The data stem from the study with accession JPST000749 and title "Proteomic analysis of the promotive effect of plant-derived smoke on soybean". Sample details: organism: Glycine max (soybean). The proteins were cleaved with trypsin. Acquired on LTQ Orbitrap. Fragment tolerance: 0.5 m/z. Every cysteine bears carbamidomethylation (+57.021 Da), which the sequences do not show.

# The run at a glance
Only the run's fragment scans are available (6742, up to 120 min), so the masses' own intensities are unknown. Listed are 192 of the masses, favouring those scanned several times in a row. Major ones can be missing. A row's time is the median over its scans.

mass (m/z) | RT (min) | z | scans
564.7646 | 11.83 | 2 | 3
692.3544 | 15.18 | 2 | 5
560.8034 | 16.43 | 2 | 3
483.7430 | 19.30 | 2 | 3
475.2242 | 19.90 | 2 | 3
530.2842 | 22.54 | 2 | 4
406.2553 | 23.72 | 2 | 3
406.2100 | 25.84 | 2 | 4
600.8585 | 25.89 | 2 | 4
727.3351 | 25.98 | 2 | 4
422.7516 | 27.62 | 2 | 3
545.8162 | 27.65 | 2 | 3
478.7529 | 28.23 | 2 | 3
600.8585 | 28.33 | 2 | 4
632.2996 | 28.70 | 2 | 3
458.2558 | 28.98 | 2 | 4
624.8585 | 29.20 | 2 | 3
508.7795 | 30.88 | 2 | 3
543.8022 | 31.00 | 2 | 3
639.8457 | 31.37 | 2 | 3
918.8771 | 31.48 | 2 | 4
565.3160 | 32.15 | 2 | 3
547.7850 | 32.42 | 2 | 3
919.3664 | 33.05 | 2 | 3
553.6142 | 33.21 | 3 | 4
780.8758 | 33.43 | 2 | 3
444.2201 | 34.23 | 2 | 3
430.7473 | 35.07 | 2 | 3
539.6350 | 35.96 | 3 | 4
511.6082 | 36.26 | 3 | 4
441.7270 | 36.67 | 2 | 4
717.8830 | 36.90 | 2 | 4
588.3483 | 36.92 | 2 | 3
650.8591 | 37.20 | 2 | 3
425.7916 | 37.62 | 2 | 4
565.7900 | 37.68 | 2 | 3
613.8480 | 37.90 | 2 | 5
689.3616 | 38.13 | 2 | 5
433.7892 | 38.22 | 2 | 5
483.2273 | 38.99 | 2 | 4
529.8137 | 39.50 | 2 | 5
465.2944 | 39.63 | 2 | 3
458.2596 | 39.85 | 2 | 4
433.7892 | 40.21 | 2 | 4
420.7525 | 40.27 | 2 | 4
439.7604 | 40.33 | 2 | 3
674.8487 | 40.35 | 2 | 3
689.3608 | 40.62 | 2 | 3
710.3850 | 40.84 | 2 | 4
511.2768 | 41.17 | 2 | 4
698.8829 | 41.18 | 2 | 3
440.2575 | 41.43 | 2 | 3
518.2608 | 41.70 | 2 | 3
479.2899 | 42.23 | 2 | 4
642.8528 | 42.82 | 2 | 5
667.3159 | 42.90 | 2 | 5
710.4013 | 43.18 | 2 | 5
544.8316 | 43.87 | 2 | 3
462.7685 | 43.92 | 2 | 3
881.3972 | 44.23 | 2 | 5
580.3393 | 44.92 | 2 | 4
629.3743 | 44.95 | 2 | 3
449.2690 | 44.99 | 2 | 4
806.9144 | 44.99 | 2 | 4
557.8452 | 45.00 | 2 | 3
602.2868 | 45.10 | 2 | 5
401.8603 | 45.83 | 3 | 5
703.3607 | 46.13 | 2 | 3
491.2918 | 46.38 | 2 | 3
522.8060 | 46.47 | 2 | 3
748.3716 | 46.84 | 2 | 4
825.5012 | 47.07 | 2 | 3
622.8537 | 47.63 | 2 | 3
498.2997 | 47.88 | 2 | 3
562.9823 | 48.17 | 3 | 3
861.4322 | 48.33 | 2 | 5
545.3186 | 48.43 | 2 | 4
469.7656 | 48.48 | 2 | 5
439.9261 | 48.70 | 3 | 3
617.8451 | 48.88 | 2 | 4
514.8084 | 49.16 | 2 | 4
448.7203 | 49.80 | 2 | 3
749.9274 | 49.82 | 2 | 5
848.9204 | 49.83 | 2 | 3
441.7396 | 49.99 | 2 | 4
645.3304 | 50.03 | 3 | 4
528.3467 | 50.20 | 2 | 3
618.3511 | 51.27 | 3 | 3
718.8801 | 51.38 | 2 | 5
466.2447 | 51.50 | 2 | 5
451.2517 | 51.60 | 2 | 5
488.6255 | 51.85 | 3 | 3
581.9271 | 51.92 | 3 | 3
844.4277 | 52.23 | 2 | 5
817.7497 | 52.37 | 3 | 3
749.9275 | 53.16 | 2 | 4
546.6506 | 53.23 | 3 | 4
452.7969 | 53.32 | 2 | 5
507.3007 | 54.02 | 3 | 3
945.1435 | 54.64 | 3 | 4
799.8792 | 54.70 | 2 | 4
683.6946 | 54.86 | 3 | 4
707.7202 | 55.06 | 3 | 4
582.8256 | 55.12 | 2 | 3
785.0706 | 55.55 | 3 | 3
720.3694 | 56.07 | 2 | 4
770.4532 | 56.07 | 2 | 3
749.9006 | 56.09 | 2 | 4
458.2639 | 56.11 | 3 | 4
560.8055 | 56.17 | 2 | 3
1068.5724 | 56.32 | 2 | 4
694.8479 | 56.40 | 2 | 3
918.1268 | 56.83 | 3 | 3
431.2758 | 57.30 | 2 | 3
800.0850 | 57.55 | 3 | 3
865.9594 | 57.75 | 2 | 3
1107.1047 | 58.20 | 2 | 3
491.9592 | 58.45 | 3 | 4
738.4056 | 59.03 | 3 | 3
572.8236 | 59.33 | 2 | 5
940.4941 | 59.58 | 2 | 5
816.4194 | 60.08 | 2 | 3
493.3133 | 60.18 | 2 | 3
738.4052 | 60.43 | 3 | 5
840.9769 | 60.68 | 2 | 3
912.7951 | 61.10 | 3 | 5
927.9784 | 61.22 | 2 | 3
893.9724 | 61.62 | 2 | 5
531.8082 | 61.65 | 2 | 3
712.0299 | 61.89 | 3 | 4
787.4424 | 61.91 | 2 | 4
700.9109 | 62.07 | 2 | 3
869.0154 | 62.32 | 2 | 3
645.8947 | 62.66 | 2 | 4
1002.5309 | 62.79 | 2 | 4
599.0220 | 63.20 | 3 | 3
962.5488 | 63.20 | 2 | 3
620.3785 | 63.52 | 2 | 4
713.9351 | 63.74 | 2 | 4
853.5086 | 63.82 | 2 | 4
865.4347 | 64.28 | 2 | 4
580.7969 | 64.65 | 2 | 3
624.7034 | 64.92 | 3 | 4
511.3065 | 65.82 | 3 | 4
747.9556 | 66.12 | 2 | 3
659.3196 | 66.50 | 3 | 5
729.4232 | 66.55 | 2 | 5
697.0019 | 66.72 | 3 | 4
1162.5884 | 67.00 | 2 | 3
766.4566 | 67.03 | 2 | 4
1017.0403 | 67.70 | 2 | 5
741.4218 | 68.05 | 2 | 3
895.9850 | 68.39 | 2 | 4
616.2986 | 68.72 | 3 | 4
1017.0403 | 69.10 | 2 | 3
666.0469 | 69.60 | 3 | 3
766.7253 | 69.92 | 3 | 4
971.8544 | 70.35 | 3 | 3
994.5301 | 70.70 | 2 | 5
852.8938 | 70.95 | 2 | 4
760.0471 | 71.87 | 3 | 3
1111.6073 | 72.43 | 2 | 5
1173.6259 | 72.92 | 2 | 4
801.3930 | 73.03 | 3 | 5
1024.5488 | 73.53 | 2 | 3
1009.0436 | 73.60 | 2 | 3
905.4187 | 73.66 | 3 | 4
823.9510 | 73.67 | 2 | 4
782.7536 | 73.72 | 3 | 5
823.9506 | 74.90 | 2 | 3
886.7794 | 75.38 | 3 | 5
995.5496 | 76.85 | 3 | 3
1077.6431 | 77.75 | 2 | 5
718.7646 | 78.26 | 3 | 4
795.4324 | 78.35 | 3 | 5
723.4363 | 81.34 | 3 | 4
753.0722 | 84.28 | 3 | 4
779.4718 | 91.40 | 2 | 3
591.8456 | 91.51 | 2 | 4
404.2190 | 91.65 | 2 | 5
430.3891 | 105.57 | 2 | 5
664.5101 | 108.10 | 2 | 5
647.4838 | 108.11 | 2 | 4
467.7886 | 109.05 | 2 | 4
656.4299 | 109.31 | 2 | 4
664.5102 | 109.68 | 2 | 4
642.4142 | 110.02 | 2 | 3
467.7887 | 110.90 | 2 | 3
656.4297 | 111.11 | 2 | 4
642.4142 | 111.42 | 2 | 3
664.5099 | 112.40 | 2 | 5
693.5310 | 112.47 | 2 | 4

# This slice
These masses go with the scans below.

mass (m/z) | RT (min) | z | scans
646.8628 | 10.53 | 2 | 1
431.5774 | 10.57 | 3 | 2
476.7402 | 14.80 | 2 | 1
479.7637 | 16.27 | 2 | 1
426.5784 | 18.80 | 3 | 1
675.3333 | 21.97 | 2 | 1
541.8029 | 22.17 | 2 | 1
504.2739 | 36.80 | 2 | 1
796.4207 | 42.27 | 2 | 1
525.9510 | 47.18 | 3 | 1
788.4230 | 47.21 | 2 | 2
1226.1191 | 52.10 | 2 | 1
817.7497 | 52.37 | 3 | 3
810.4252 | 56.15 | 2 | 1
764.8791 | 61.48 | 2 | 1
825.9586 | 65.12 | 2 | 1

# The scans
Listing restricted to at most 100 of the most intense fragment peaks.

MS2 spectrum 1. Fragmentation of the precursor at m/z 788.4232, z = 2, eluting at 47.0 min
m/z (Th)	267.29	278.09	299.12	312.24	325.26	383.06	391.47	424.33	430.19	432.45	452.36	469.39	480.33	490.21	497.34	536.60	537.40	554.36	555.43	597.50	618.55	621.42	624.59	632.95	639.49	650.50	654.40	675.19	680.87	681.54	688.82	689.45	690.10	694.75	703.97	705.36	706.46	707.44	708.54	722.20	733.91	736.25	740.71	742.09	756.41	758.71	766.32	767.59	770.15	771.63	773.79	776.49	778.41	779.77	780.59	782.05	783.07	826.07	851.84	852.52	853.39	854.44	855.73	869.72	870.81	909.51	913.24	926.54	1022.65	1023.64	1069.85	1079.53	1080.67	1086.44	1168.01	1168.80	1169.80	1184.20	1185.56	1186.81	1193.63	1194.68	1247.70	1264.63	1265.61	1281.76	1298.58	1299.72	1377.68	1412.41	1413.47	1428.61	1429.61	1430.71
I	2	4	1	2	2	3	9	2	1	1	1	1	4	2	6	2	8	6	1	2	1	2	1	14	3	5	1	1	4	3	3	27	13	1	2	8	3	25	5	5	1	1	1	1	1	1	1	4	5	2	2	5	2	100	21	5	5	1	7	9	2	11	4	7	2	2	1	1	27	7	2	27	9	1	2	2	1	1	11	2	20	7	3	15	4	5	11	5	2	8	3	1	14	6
Fragment assignments: 278.09 y2, 312.24 b3, 391.47 y3, 480.33 b5-NH3, 490.21 y4, 497.34 b5, 537.40 b6-NH3, 554.36 b6, 555.43 b6 iso1, 632.95 y12++, 650.50 y5, 689.45 y6-H2O or y13++, 705.36 b8-NH3, 706.46 b8-NH3 iso1, 707.44 y6, 708.54 y6 iso1, 779.77 prec-H2O++, 852.52 b9-NH3, 853.39 b9-NH3 iso1, 854.44 y7, 909.51 b10-NH3, 1022.65 y9, 1023.64 y9 iso1, 1079.53 y10, 1080.67 y10 iso1, 1185.56 b12, 1193.63 y11, 1194.68 y11 iso1, 1247.70 y12-NH3, 1264.63 y12, 1265.61 y12 iso1, 1281.76 b13-NH3, 1298.58 b13, 1299.72 b13 iso1, 1429.61 b14, 1430.71 b14 iso1
Proposed peptide: VVIANGPAFGCVLMK
How sure: 99%
Not ruled out: -

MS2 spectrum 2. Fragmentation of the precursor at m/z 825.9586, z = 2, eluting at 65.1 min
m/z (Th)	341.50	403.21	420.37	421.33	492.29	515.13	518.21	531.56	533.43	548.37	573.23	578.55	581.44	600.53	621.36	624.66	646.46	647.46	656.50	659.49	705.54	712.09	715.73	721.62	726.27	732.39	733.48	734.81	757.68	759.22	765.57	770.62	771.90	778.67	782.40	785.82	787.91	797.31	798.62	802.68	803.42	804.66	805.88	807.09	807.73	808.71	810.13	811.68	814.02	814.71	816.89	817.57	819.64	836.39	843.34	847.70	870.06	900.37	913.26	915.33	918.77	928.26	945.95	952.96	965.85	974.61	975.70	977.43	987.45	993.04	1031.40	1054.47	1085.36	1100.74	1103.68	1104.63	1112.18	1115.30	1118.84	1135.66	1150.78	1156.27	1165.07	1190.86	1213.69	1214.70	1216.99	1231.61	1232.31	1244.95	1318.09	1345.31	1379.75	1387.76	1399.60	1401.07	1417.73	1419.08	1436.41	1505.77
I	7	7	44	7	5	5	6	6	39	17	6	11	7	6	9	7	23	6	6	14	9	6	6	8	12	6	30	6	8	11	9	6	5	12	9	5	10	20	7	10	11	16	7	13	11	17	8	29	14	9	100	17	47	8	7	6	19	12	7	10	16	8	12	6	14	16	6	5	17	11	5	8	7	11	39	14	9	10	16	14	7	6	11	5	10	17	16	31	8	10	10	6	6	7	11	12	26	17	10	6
Fragment assignments: 403.21 y3-NH3, 420.37 y3, 421.33 y3 iso1, 533.43 y4, 548.37 b5, 646.46 y5, 647.46 y5 iso1, 659.49 b6-H2O or y11++, 733.48 y6, 816.89 prec-H2O++, 974.61 y8, 975.70 y8 iso1, 987.45 b9-H2O, 1100.74 b10-H2O, 1103.68 y9, 1104.63 y9 iso1, 1118.84 b10, 1213.69 b11-H2O, 1214.70 b11-NH3, 1216.99 y10, 1231.61 b11, 1417.73 b12
Proposed peptide: YGLTLEQLSLLWSK
How sure: 99%
Not ruled out: -

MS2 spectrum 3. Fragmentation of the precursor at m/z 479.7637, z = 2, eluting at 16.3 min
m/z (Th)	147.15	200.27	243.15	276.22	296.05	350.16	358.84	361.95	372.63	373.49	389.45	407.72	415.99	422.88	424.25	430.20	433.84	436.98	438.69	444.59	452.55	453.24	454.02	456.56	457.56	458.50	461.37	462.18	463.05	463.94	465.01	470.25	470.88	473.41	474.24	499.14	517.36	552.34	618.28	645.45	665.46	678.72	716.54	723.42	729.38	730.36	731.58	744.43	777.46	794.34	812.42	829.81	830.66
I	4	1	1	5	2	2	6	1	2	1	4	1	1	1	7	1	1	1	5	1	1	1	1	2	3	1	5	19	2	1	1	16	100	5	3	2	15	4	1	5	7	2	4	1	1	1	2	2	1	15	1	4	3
Fragment assignments: 147.15 y1, 276.22 y2, 296.05 b3-H2O, 358.84 y6++, 389.45 y3, 424.25 b4-H2O, 470.88 prec-H2O++, 517.36 y4, 552.34 b5-H2O, 645.45 y5, 665.46 b6-H2O, 716.54 y6, 794.34 b7-H2O
Proposed peptide: ELAQQIEK
How sure: 98%
Not ruled out: -

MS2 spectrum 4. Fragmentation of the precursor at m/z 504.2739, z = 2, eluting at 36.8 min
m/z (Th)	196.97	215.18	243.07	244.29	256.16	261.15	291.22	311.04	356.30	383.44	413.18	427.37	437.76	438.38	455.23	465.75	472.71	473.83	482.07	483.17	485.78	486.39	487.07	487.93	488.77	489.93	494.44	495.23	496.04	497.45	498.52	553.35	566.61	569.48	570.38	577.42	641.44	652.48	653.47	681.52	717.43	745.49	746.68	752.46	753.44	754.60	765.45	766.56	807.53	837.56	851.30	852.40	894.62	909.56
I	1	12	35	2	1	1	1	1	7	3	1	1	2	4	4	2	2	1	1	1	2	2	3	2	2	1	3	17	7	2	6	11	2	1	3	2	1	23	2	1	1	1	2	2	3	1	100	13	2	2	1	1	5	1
Fragment assignments: 215.18 a2, 243.07 b2, 356.30 b3, 383.44 y7++, 438.38 y4, 455.23 b4, 495.23 prec-H2O++, 553.35 y5, 570.38 b5, 652.48 y6, 653.47 y6 iso1, 765.45 y7, 766.56 y7 iso1, 894.62 y8
Proposed peptide: IEIVDFSGK
How sure: 99%
Not ruled out: -

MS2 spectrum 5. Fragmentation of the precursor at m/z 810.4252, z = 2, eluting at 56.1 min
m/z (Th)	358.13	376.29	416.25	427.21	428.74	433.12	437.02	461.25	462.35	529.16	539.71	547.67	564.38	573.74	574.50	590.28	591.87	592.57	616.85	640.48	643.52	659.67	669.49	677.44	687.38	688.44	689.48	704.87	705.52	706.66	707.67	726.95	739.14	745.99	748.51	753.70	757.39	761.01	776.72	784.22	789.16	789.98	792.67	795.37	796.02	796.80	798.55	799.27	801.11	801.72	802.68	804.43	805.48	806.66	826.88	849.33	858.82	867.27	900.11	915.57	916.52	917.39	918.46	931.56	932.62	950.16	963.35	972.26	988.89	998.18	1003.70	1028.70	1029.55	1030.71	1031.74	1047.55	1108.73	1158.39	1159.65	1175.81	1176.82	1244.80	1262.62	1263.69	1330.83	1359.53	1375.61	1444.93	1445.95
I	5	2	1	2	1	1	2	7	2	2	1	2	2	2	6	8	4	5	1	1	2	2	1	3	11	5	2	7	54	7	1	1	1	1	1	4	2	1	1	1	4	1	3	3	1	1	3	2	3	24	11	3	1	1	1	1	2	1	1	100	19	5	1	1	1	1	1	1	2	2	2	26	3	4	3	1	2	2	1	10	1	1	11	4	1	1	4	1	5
Fragment assignments: 358.13 b3, 427.21 b4-H2O, 574.50 b5-H2O, 590.28 y5, 592.57 b5, 677.44 a6, 687.38 b6-H2O, 688.44 b6-H2O iso1, 705.52 b6, 706.66 b6 iso1, 801.72 prec-H2O++, 915.57 y8, 916.52 y8 iso1, 1028.70 y9, 1029.55 y9 iso1, 1030.71 b9, 1031.74 b9 iso1, 1175.81 y10, 1176.82 y10 iso1, 1262.62 y11, 1263.69 y11 iso1, 1445.95 b13
Proposed peptide: PFLSFLPEVQTADR
How sure: 99%
Not ruled out: -

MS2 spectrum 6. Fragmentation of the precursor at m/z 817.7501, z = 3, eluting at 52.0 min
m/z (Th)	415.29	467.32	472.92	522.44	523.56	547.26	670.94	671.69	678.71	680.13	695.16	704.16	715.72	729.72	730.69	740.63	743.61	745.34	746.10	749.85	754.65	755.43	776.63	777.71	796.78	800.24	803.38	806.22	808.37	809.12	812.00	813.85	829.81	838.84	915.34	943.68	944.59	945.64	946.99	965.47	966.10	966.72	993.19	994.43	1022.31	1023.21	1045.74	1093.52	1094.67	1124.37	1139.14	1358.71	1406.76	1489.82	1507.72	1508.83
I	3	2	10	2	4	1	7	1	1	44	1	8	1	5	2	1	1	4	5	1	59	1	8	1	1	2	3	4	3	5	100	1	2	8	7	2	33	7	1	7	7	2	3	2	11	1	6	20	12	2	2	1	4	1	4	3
Fragment assignments: 472.92 y8++, 523.56 y9++, 670.94 y12-H2O++, 680.13 y12++, 704.16 b12++, 729.72 y13++, 754.65 b13++, 776.63 y6, 777.71 y6 iso1, 812.00 prec-H2O+++, 838.84 b15++, 944.59 y8, 945.64 y8 iso1, 993.19 b18++, 1022.31 y18++, 1045.74 y9, 1093.52 b9, 1094.67 b9 iso1, 1139.14 b20++, 1358.71 y12, 1406.76 b12, 1507.72 b13, 1508.83 b13 iso1
Proposed peptide: IFFANHTYVPSETPAPLVEYR
How sure: 99%
Not ruled out: -

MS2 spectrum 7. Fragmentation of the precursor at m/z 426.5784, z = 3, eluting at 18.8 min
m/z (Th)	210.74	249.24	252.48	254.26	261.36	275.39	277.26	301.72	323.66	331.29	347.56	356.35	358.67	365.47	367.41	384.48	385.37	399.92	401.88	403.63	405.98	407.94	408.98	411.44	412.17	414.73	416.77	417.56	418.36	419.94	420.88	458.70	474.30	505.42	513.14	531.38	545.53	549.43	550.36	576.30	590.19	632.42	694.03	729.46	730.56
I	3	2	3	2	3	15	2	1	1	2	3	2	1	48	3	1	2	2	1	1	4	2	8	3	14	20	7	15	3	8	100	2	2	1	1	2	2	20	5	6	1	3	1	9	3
Fragment assignments: 275.39 b5++, 365.47 y7++, 367.41 b7++, 408.98 b8-H2O++, 417.56 b8++, 420.88 prec-H2O+++, 545.53 y5, 549.43 b5, 550.36 b5 iso1, 632.42 y6, 729.46 y7, 730.56 y7 iso1
Proposed peptide: PRPPTPSTLPSK
How sure: 99%
Not ruled out: -

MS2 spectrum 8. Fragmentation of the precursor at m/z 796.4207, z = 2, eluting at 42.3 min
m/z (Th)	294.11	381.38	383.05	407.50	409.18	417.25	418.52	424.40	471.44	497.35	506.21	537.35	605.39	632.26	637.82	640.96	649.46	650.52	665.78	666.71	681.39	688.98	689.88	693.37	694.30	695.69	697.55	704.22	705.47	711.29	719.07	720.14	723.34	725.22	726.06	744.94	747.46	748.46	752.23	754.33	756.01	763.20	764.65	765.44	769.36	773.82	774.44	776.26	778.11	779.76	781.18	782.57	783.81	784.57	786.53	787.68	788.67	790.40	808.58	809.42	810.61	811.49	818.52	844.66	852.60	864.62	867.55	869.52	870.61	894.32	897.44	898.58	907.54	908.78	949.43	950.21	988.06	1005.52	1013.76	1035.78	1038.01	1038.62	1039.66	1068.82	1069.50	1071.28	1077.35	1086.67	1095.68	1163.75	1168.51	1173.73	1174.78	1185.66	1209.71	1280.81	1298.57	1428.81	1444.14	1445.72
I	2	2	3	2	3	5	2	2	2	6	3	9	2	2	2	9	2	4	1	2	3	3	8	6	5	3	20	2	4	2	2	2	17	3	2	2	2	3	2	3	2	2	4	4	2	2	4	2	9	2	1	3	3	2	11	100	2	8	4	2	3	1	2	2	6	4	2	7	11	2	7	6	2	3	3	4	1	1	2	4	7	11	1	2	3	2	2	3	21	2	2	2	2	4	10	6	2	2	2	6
Relative to scan 1, the neutral mass is about 16.00 Da heavier. Recurring here: scan 1's b5 and b12. Shifted by that mass: that scan's b14 to 1445.72, y4 to 506.21, y6 to 723.34, y7 to 870.61, y9 to 1038.62.
Fragment assignments: 471.44 y8++, 497.35 b5, 506.21 y4, 537.35 b6-NH3, 640.96 y12++, 697.55 y13++, 723.34 y6, 787.68 prec-H2O++, 869.52 b9, 870.61 y7, 1038.62 y9, 1039.66 y9 iso1, 1069.50 b11-NH3, 1086.67 b11, 1095.68 y10, 1185.66 b12, 1209.71 y11, 1428.81 b14-NH3, 1445.72 b14
Proposed peptide: VVIANGPAFGCVLM[Oxidation]K
How sure: 98%
Not ruled out: -

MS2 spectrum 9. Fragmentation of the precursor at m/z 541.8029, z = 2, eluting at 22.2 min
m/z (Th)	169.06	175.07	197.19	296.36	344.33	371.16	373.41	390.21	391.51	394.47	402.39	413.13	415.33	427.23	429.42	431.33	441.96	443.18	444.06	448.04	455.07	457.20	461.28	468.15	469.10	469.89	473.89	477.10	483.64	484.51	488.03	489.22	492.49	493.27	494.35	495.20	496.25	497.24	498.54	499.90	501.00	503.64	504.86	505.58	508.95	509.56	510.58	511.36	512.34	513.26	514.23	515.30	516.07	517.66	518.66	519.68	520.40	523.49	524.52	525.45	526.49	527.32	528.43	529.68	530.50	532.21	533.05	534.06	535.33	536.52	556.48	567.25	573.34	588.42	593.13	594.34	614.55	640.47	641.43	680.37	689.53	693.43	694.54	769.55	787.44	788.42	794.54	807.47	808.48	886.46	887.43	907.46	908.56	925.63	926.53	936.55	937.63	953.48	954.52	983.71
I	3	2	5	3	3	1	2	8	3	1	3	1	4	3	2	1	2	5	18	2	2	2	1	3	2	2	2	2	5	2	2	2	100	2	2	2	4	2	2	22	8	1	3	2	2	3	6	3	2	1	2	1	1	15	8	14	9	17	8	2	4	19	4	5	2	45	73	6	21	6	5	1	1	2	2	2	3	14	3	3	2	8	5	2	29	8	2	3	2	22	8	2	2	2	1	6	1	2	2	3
Fragment assignments: 169.06 a2, 197.19 b2, 296.36 b3, 390.21 y3, 415.33 a4, 444.06 y7++, 492.49 y8++, 527.32 y4, 533.05 prec-H2O++, 556.48 b5, 640.47 y5, 641.43 y5 iso1, 693.43 b6, 787.44 y6, 788.42 y6 iso1, 807.47 b7, 886.46 y7, 887.43 y7 iso1, 936.55 b8, 937.63 b8 iso1
Proposed peptide: VPVFIHNEK
How sure: 99%
Not ruled out: -

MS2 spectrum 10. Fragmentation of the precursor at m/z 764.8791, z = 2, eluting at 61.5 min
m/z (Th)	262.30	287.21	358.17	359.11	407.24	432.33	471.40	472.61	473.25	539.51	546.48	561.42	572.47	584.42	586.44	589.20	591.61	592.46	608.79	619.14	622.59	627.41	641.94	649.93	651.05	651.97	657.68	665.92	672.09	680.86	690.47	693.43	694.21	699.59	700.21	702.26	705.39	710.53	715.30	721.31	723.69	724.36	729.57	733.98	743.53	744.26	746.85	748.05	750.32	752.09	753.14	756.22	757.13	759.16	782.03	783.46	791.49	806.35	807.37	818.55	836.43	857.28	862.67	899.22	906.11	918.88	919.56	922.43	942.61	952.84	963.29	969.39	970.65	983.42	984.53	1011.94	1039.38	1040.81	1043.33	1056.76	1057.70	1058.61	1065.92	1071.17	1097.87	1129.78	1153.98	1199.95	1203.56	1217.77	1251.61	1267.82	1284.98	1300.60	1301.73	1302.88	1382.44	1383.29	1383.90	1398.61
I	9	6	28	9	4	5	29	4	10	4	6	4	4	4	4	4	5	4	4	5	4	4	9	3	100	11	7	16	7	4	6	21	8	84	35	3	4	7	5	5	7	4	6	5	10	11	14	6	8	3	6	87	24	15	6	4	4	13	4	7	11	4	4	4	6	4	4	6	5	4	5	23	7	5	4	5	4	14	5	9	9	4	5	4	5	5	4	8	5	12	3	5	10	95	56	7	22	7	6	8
Fragment assignments: 262.30 y2, 358.17 y3-NH3, 359.11 y3-NH3 iso1, 432.33 y4, 473.25 b4, 641.94 y11-H2O++, 651.05 y11++, 693.43 y6, 699.59 y12++, 705.39 b6-H2O, 756.22 prec-H2O++, 806.35 y7, 807.37 y7 iso1, 836.43 b7, 969.39 y8, 983.42 b8, 984.53 b8 iso1, 1203.56 y10, 1300.60 y11, 1301.73 y11 iso1, 1382.44 b12, 1383.29 b12 iso1
Proposed peptide: MPPFSYLFNGIDK
How sure: 99%
Not ruled out: -

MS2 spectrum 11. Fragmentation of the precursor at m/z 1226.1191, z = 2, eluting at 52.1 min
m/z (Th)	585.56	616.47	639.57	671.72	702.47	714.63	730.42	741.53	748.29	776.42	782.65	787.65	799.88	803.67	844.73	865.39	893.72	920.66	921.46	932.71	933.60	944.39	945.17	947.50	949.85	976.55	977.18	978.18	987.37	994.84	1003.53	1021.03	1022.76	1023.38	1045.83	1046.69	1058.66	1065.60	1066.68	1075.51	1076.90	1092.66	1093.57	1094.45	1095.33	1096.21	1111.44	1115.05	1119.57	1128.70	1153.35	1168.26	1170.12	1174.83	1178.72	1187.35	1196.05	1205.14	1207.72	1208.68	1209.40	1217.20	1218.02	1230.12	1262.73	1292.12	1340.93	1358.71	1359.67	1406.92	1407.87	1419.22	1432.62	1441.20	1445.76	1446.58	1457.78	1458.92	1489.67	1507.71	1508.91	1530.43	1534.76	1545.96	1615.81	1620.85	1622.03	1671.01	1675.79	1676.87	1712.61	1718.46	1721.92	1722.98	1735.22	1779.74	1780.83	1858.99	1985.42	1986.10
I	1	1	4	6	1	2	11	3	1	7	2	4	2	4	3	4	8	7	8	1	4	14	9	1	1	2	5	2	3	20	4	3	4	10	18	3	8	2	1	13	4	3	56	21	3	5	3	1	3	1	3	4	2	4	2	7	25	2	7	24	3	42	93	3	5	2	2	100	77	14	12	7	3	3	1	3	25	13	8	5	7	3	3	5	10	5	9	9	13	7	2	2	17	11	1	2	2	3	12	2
The same neutral mass as scan 6, in a different charge state and at about the same time. Shared peaks include that scan's b9, b12, b13, y6, y8, y9, y12 and y18++.
Fragment assignments: 730.42 b6, 776.42 y6, 944.39 y8, 976.55 b8-H2O, 1022.76 y18++, 1045.83 y9, 1046.69 y9 iso1, 1065.60 a9, 1075.51 b9-H2O, 1093.57 b9, 1094.45 b9 iso1, 1096.21 y19++, 1174.83 y10, 1217.20 prec-H2O++, 1218.02 prec-NH3++, 1358.71 y12, 1359.67 y12 iso1, 1406.92 b12, 1407.87 b12 iso1, 1457.78 y13, 1458.92 y13 iso1, 1489.67 b13-H2O, 1507.71 b13, 1620.85 y14, 1675.79 b15, 1676.87 b15 iso1, 1721.92 y15, 1722.98 y15 iso1, 1858.99 y16
Proposed peptide: IFFANHTYVPSETPAPLVEYR
How sure: 99%
Not ruled out: -

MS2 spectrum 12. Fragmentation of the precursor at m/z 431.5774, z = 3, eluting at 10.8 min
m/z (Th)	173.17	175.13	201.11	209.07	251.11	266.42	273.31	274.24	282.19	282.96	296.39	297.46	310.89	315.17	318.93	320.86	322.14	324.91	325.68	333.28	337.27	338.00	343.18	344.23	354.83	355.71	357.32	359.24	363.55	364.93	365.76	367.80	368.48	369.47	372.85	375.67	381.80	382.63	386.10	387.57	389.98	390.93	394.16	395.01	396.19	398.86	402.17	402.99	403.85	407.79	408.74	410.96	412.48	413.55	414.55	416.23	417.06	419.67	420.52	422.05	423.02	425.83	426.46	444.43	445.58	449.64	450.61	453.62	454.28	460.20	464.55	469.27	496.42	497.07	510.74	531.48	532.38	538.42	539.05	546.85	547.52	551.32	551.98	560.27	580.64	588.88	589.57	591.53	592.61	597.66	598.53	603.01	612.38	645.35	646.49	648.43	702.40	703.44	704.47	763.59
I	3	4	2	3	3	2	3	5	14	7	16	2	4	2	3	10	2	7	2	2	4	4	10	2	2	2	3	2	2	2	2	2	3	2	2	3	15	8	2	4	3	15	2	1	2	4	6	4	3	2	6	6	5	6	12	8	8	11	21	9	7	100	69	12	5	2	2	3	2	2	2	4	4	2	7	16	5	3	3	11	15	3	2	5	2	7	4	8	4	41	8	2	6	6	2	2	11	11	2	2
Fragment assignments: 274.24 y2, 296.39 b5++, 357.32 b3, 381.80 b7++, 420.52 y8++, 444.43 y4, 531.48 y5, 532.38 y5 iso1, 546.85 y10++, 591.53 b5, 592.61 b5 iso1, 597.66 y11++, 648.43 b6, 702.40 y7
Proposed peptide: VTRPHGNSGIVR
How sure: 99%
Not ruled out: -

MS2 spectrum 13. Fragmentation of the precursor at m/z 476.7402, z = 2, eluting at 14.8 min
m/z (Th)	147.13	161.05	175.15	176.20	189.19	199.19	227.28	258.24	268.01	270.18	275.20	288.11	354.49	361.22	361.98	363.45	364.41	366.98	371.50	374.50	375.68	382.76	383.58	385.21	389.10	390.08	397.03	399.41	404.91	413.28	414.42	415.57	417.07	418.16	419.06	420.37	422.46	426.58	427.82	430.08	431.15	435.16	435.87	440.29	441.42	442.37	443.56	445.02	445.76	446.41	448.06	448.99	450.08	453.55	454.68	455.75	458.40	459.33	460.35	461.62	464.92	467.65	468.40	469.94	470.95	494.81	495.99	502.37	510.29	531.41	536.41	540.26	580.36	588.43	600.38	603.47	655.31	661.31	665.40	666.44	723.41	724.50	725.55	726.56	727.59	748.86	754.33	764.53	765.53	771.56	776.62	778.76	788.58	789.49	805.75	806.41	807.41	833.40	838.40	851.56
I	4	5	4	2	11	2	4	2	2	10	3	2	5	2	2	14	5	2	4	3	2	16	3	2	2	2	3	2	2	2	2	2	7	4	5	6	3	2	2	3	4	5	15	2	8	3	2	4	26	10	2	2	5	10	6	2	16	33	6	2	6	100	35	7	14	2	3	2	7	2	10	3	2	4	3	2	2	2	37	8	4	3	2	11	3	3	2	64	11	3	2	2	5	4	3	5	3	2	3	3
Fragment assignments: 147.13 y1, 189.19 b2, 258.24 y2-NH3, 270.18 b3-H2O, 275.20 y2, 382.76 y6++, 422.46 y3, 467.65 prec-H2O++, 531.41 b5, 536.41 y4, 665.40 y5, 666.44 y5 iso1, 764.53 y6, 765.53 y6 iso1, 806.41 b7, 807.41 b7 iso1, 851.56 y7
Proposed peptide: TSVENFQK
How sure: 99%
Not ruled out: -

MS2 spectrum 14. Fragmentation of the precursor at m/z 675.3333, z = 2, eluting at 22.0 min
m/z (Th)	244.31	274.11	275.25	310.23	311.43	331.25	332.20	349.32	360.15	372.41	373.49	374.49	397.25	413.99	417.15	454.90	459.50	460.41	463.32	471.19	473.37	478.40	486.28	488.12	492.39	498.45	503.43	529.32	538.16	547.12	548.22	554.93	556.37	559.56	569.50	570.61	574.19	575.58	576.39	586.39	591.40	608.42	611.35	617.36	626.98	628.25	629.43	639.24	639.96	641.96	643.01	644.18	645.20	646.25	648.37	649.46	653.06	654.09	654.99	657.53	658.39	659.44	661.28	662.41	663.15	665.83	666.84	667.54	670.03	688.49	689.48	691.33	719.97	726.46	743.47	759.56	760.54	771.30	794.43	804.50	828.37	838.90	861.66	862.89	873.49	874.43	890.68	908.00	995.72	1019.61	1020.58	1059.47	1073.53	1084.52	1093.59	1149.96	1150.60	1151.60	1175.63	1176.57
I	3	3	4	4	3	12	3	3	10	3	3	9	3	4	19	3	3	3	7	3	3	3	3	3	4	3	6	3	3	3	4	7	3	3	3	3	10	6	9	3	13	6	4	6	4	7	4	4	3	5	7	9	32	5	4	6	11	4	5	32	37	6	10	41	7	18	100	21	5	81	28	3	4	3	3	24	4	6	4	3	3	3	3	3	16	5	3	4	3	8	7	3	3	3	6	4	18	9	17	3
Fragment assignments: 331.25 y3, 591.40 y5 or b6, 662.41 b7, 688.49 y6, 689.48 y6 iso1, 759.56 y7, 760.54 y7 iso1, 873.49 y8, 874.43 y8 iso1, 1019.61 b10, 1093.59 y10, 1150.60 y11, 1151.60 y11 iso1, 1175.63 b12, 1176.57 b12 iso1
Proposed peptide: AQGGYNAPPYGVR
How sure: 99%
Not ruled out: -

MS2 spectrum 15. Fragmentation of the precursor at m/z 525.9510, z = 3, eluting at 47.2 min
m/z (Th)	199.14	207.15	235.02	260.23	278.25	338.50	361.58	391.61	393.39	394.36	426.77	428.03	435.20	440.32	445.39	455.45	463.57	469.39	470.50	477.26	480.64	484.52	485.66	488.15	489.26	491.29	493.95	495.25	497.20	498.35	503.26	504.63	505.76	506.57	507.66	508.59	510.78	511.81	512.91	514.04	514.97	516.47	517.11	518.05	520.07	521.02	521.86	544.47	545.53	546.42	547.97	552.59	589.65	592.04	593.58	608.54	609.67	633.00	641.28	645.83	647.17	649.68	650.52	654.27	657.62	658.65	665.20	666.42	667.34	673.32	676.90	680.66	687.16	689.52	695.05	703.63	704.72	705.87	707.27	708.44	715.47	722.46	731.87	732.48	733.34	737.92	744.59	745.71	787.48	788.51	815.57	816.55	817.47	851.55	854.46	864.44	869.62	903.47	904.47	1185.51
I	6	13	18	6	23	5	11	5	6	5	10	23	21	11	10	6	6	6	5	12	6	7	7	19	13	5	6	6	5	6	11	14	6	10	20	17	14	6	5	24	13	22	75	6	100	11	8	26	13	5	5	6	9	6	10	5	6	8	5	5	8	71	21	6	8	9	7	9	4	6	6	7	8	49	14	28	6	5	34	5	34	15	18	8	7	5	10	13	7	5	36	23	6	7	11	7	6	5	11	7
Same neutral mass as scan 1, at another charge and at about the same time. Recurring here: scan 1's b12, y2, y6, y7 and y12++.
Fragment assignments: 199.14 b2, 260.23 y2-H2O, 278.25 y2, 428.03 y7++, 435.20 b9++, 520.07 prec-H2O+++, 593.58 b12++, 633.00 y12++, 649.68 b13++, 689.52 y13++, 707.27 y6, 708.44 y6 iso1, 715.47 b14++, 722.46 b8, 851.55 b9-H2O, 854.46 y7, 869.62 b9, 1185.51 b12
Proposed peptide: VVIANGPAFGCVLMK
How sure: 98%
Not ruled out: -

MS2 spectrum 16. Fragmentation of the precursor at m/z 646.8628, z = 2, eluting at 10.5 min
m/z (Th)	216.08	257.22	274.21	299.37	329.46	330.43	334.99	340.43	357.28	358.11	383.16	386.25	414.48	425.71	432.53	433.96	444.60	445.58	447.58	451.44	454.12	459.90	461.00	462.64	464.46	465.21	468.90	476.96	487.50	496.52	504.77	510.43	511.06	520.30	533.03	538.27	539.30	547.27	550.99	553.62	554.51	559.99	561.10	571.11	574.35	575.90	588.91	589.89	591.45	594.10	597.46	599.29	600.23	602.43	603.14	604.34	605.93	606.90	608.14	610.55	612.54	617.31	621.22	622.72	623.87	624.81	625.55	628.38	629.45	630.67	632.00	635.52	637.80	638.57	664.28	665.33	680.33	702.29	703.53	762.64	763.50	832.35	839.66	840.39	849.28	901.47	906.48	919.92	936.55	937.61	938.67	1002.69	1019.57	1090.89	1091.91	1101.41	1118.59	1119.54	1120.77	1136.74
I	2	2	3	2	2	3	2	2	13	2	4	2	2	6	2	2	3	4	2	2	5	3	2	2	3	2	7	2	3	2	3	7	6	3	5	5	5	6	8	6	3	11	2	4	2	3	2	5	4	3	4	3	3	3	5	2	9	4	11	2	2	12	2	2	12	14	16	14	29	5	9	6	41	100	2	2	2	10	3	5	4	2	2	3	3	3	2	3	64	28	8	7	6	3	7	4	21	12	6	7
The same neutral mass as scan 12, at another charge and at about the same time. Recurring here: that scan's b3, b5, y2 and y7.
Fragment assignments: 274.21 y2, 357.28 b3, 358.11 b3 iso1, 550.99 b11-H2O++, 559.99 b11++, 591.45 b5, 628.38 y6-NH3, 637.80 prec-H2O++, 702.29 y7, 832.35 b8-NH3, 906.48 b9, 936.55 y9, 937.61 y9 iso1, 1019.57 b10, 1118.59 b11, 1119.54 b11 iso1
Proposed peptide: VTRPHGNSGIVR
How sure: 99%
Not ruled out: -

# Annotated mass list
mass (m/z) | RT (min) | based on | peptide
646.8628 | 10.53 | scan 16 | VTRPHGNSGIVR
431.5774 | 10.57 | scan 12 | VTRPHGNSGIVR
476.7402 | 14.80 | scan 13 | TSVENFQK
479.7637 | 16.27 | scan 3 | ELAQQIEK
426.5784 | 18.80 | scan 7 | PRPPTPSTLPSK
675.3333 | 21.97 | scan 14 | AQGGYNAPPYGVR
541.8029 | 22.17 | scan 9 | VPVFIHNEK
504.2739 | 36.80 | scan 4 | IEIVDFSGK
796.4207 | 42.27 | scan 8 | VVIANGPAFGCVLM[Oxidation]K
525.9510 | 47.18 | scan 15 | VVIANGPAFGCVLMK
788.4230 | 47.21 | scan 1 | VVIANGPAFGCVLMK
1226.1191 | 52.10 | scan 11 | IFFANHTYVPSETPAPLVEYR
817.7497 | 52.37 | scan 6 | IFFANHTYVPSETPAPLVEYR
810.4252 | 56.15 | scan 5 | PFLSFLPEVQTADR
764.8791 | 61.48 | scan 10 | MPPFSYLFNGIDK
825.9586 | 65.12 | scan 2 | YGLTLEQLSLLWSK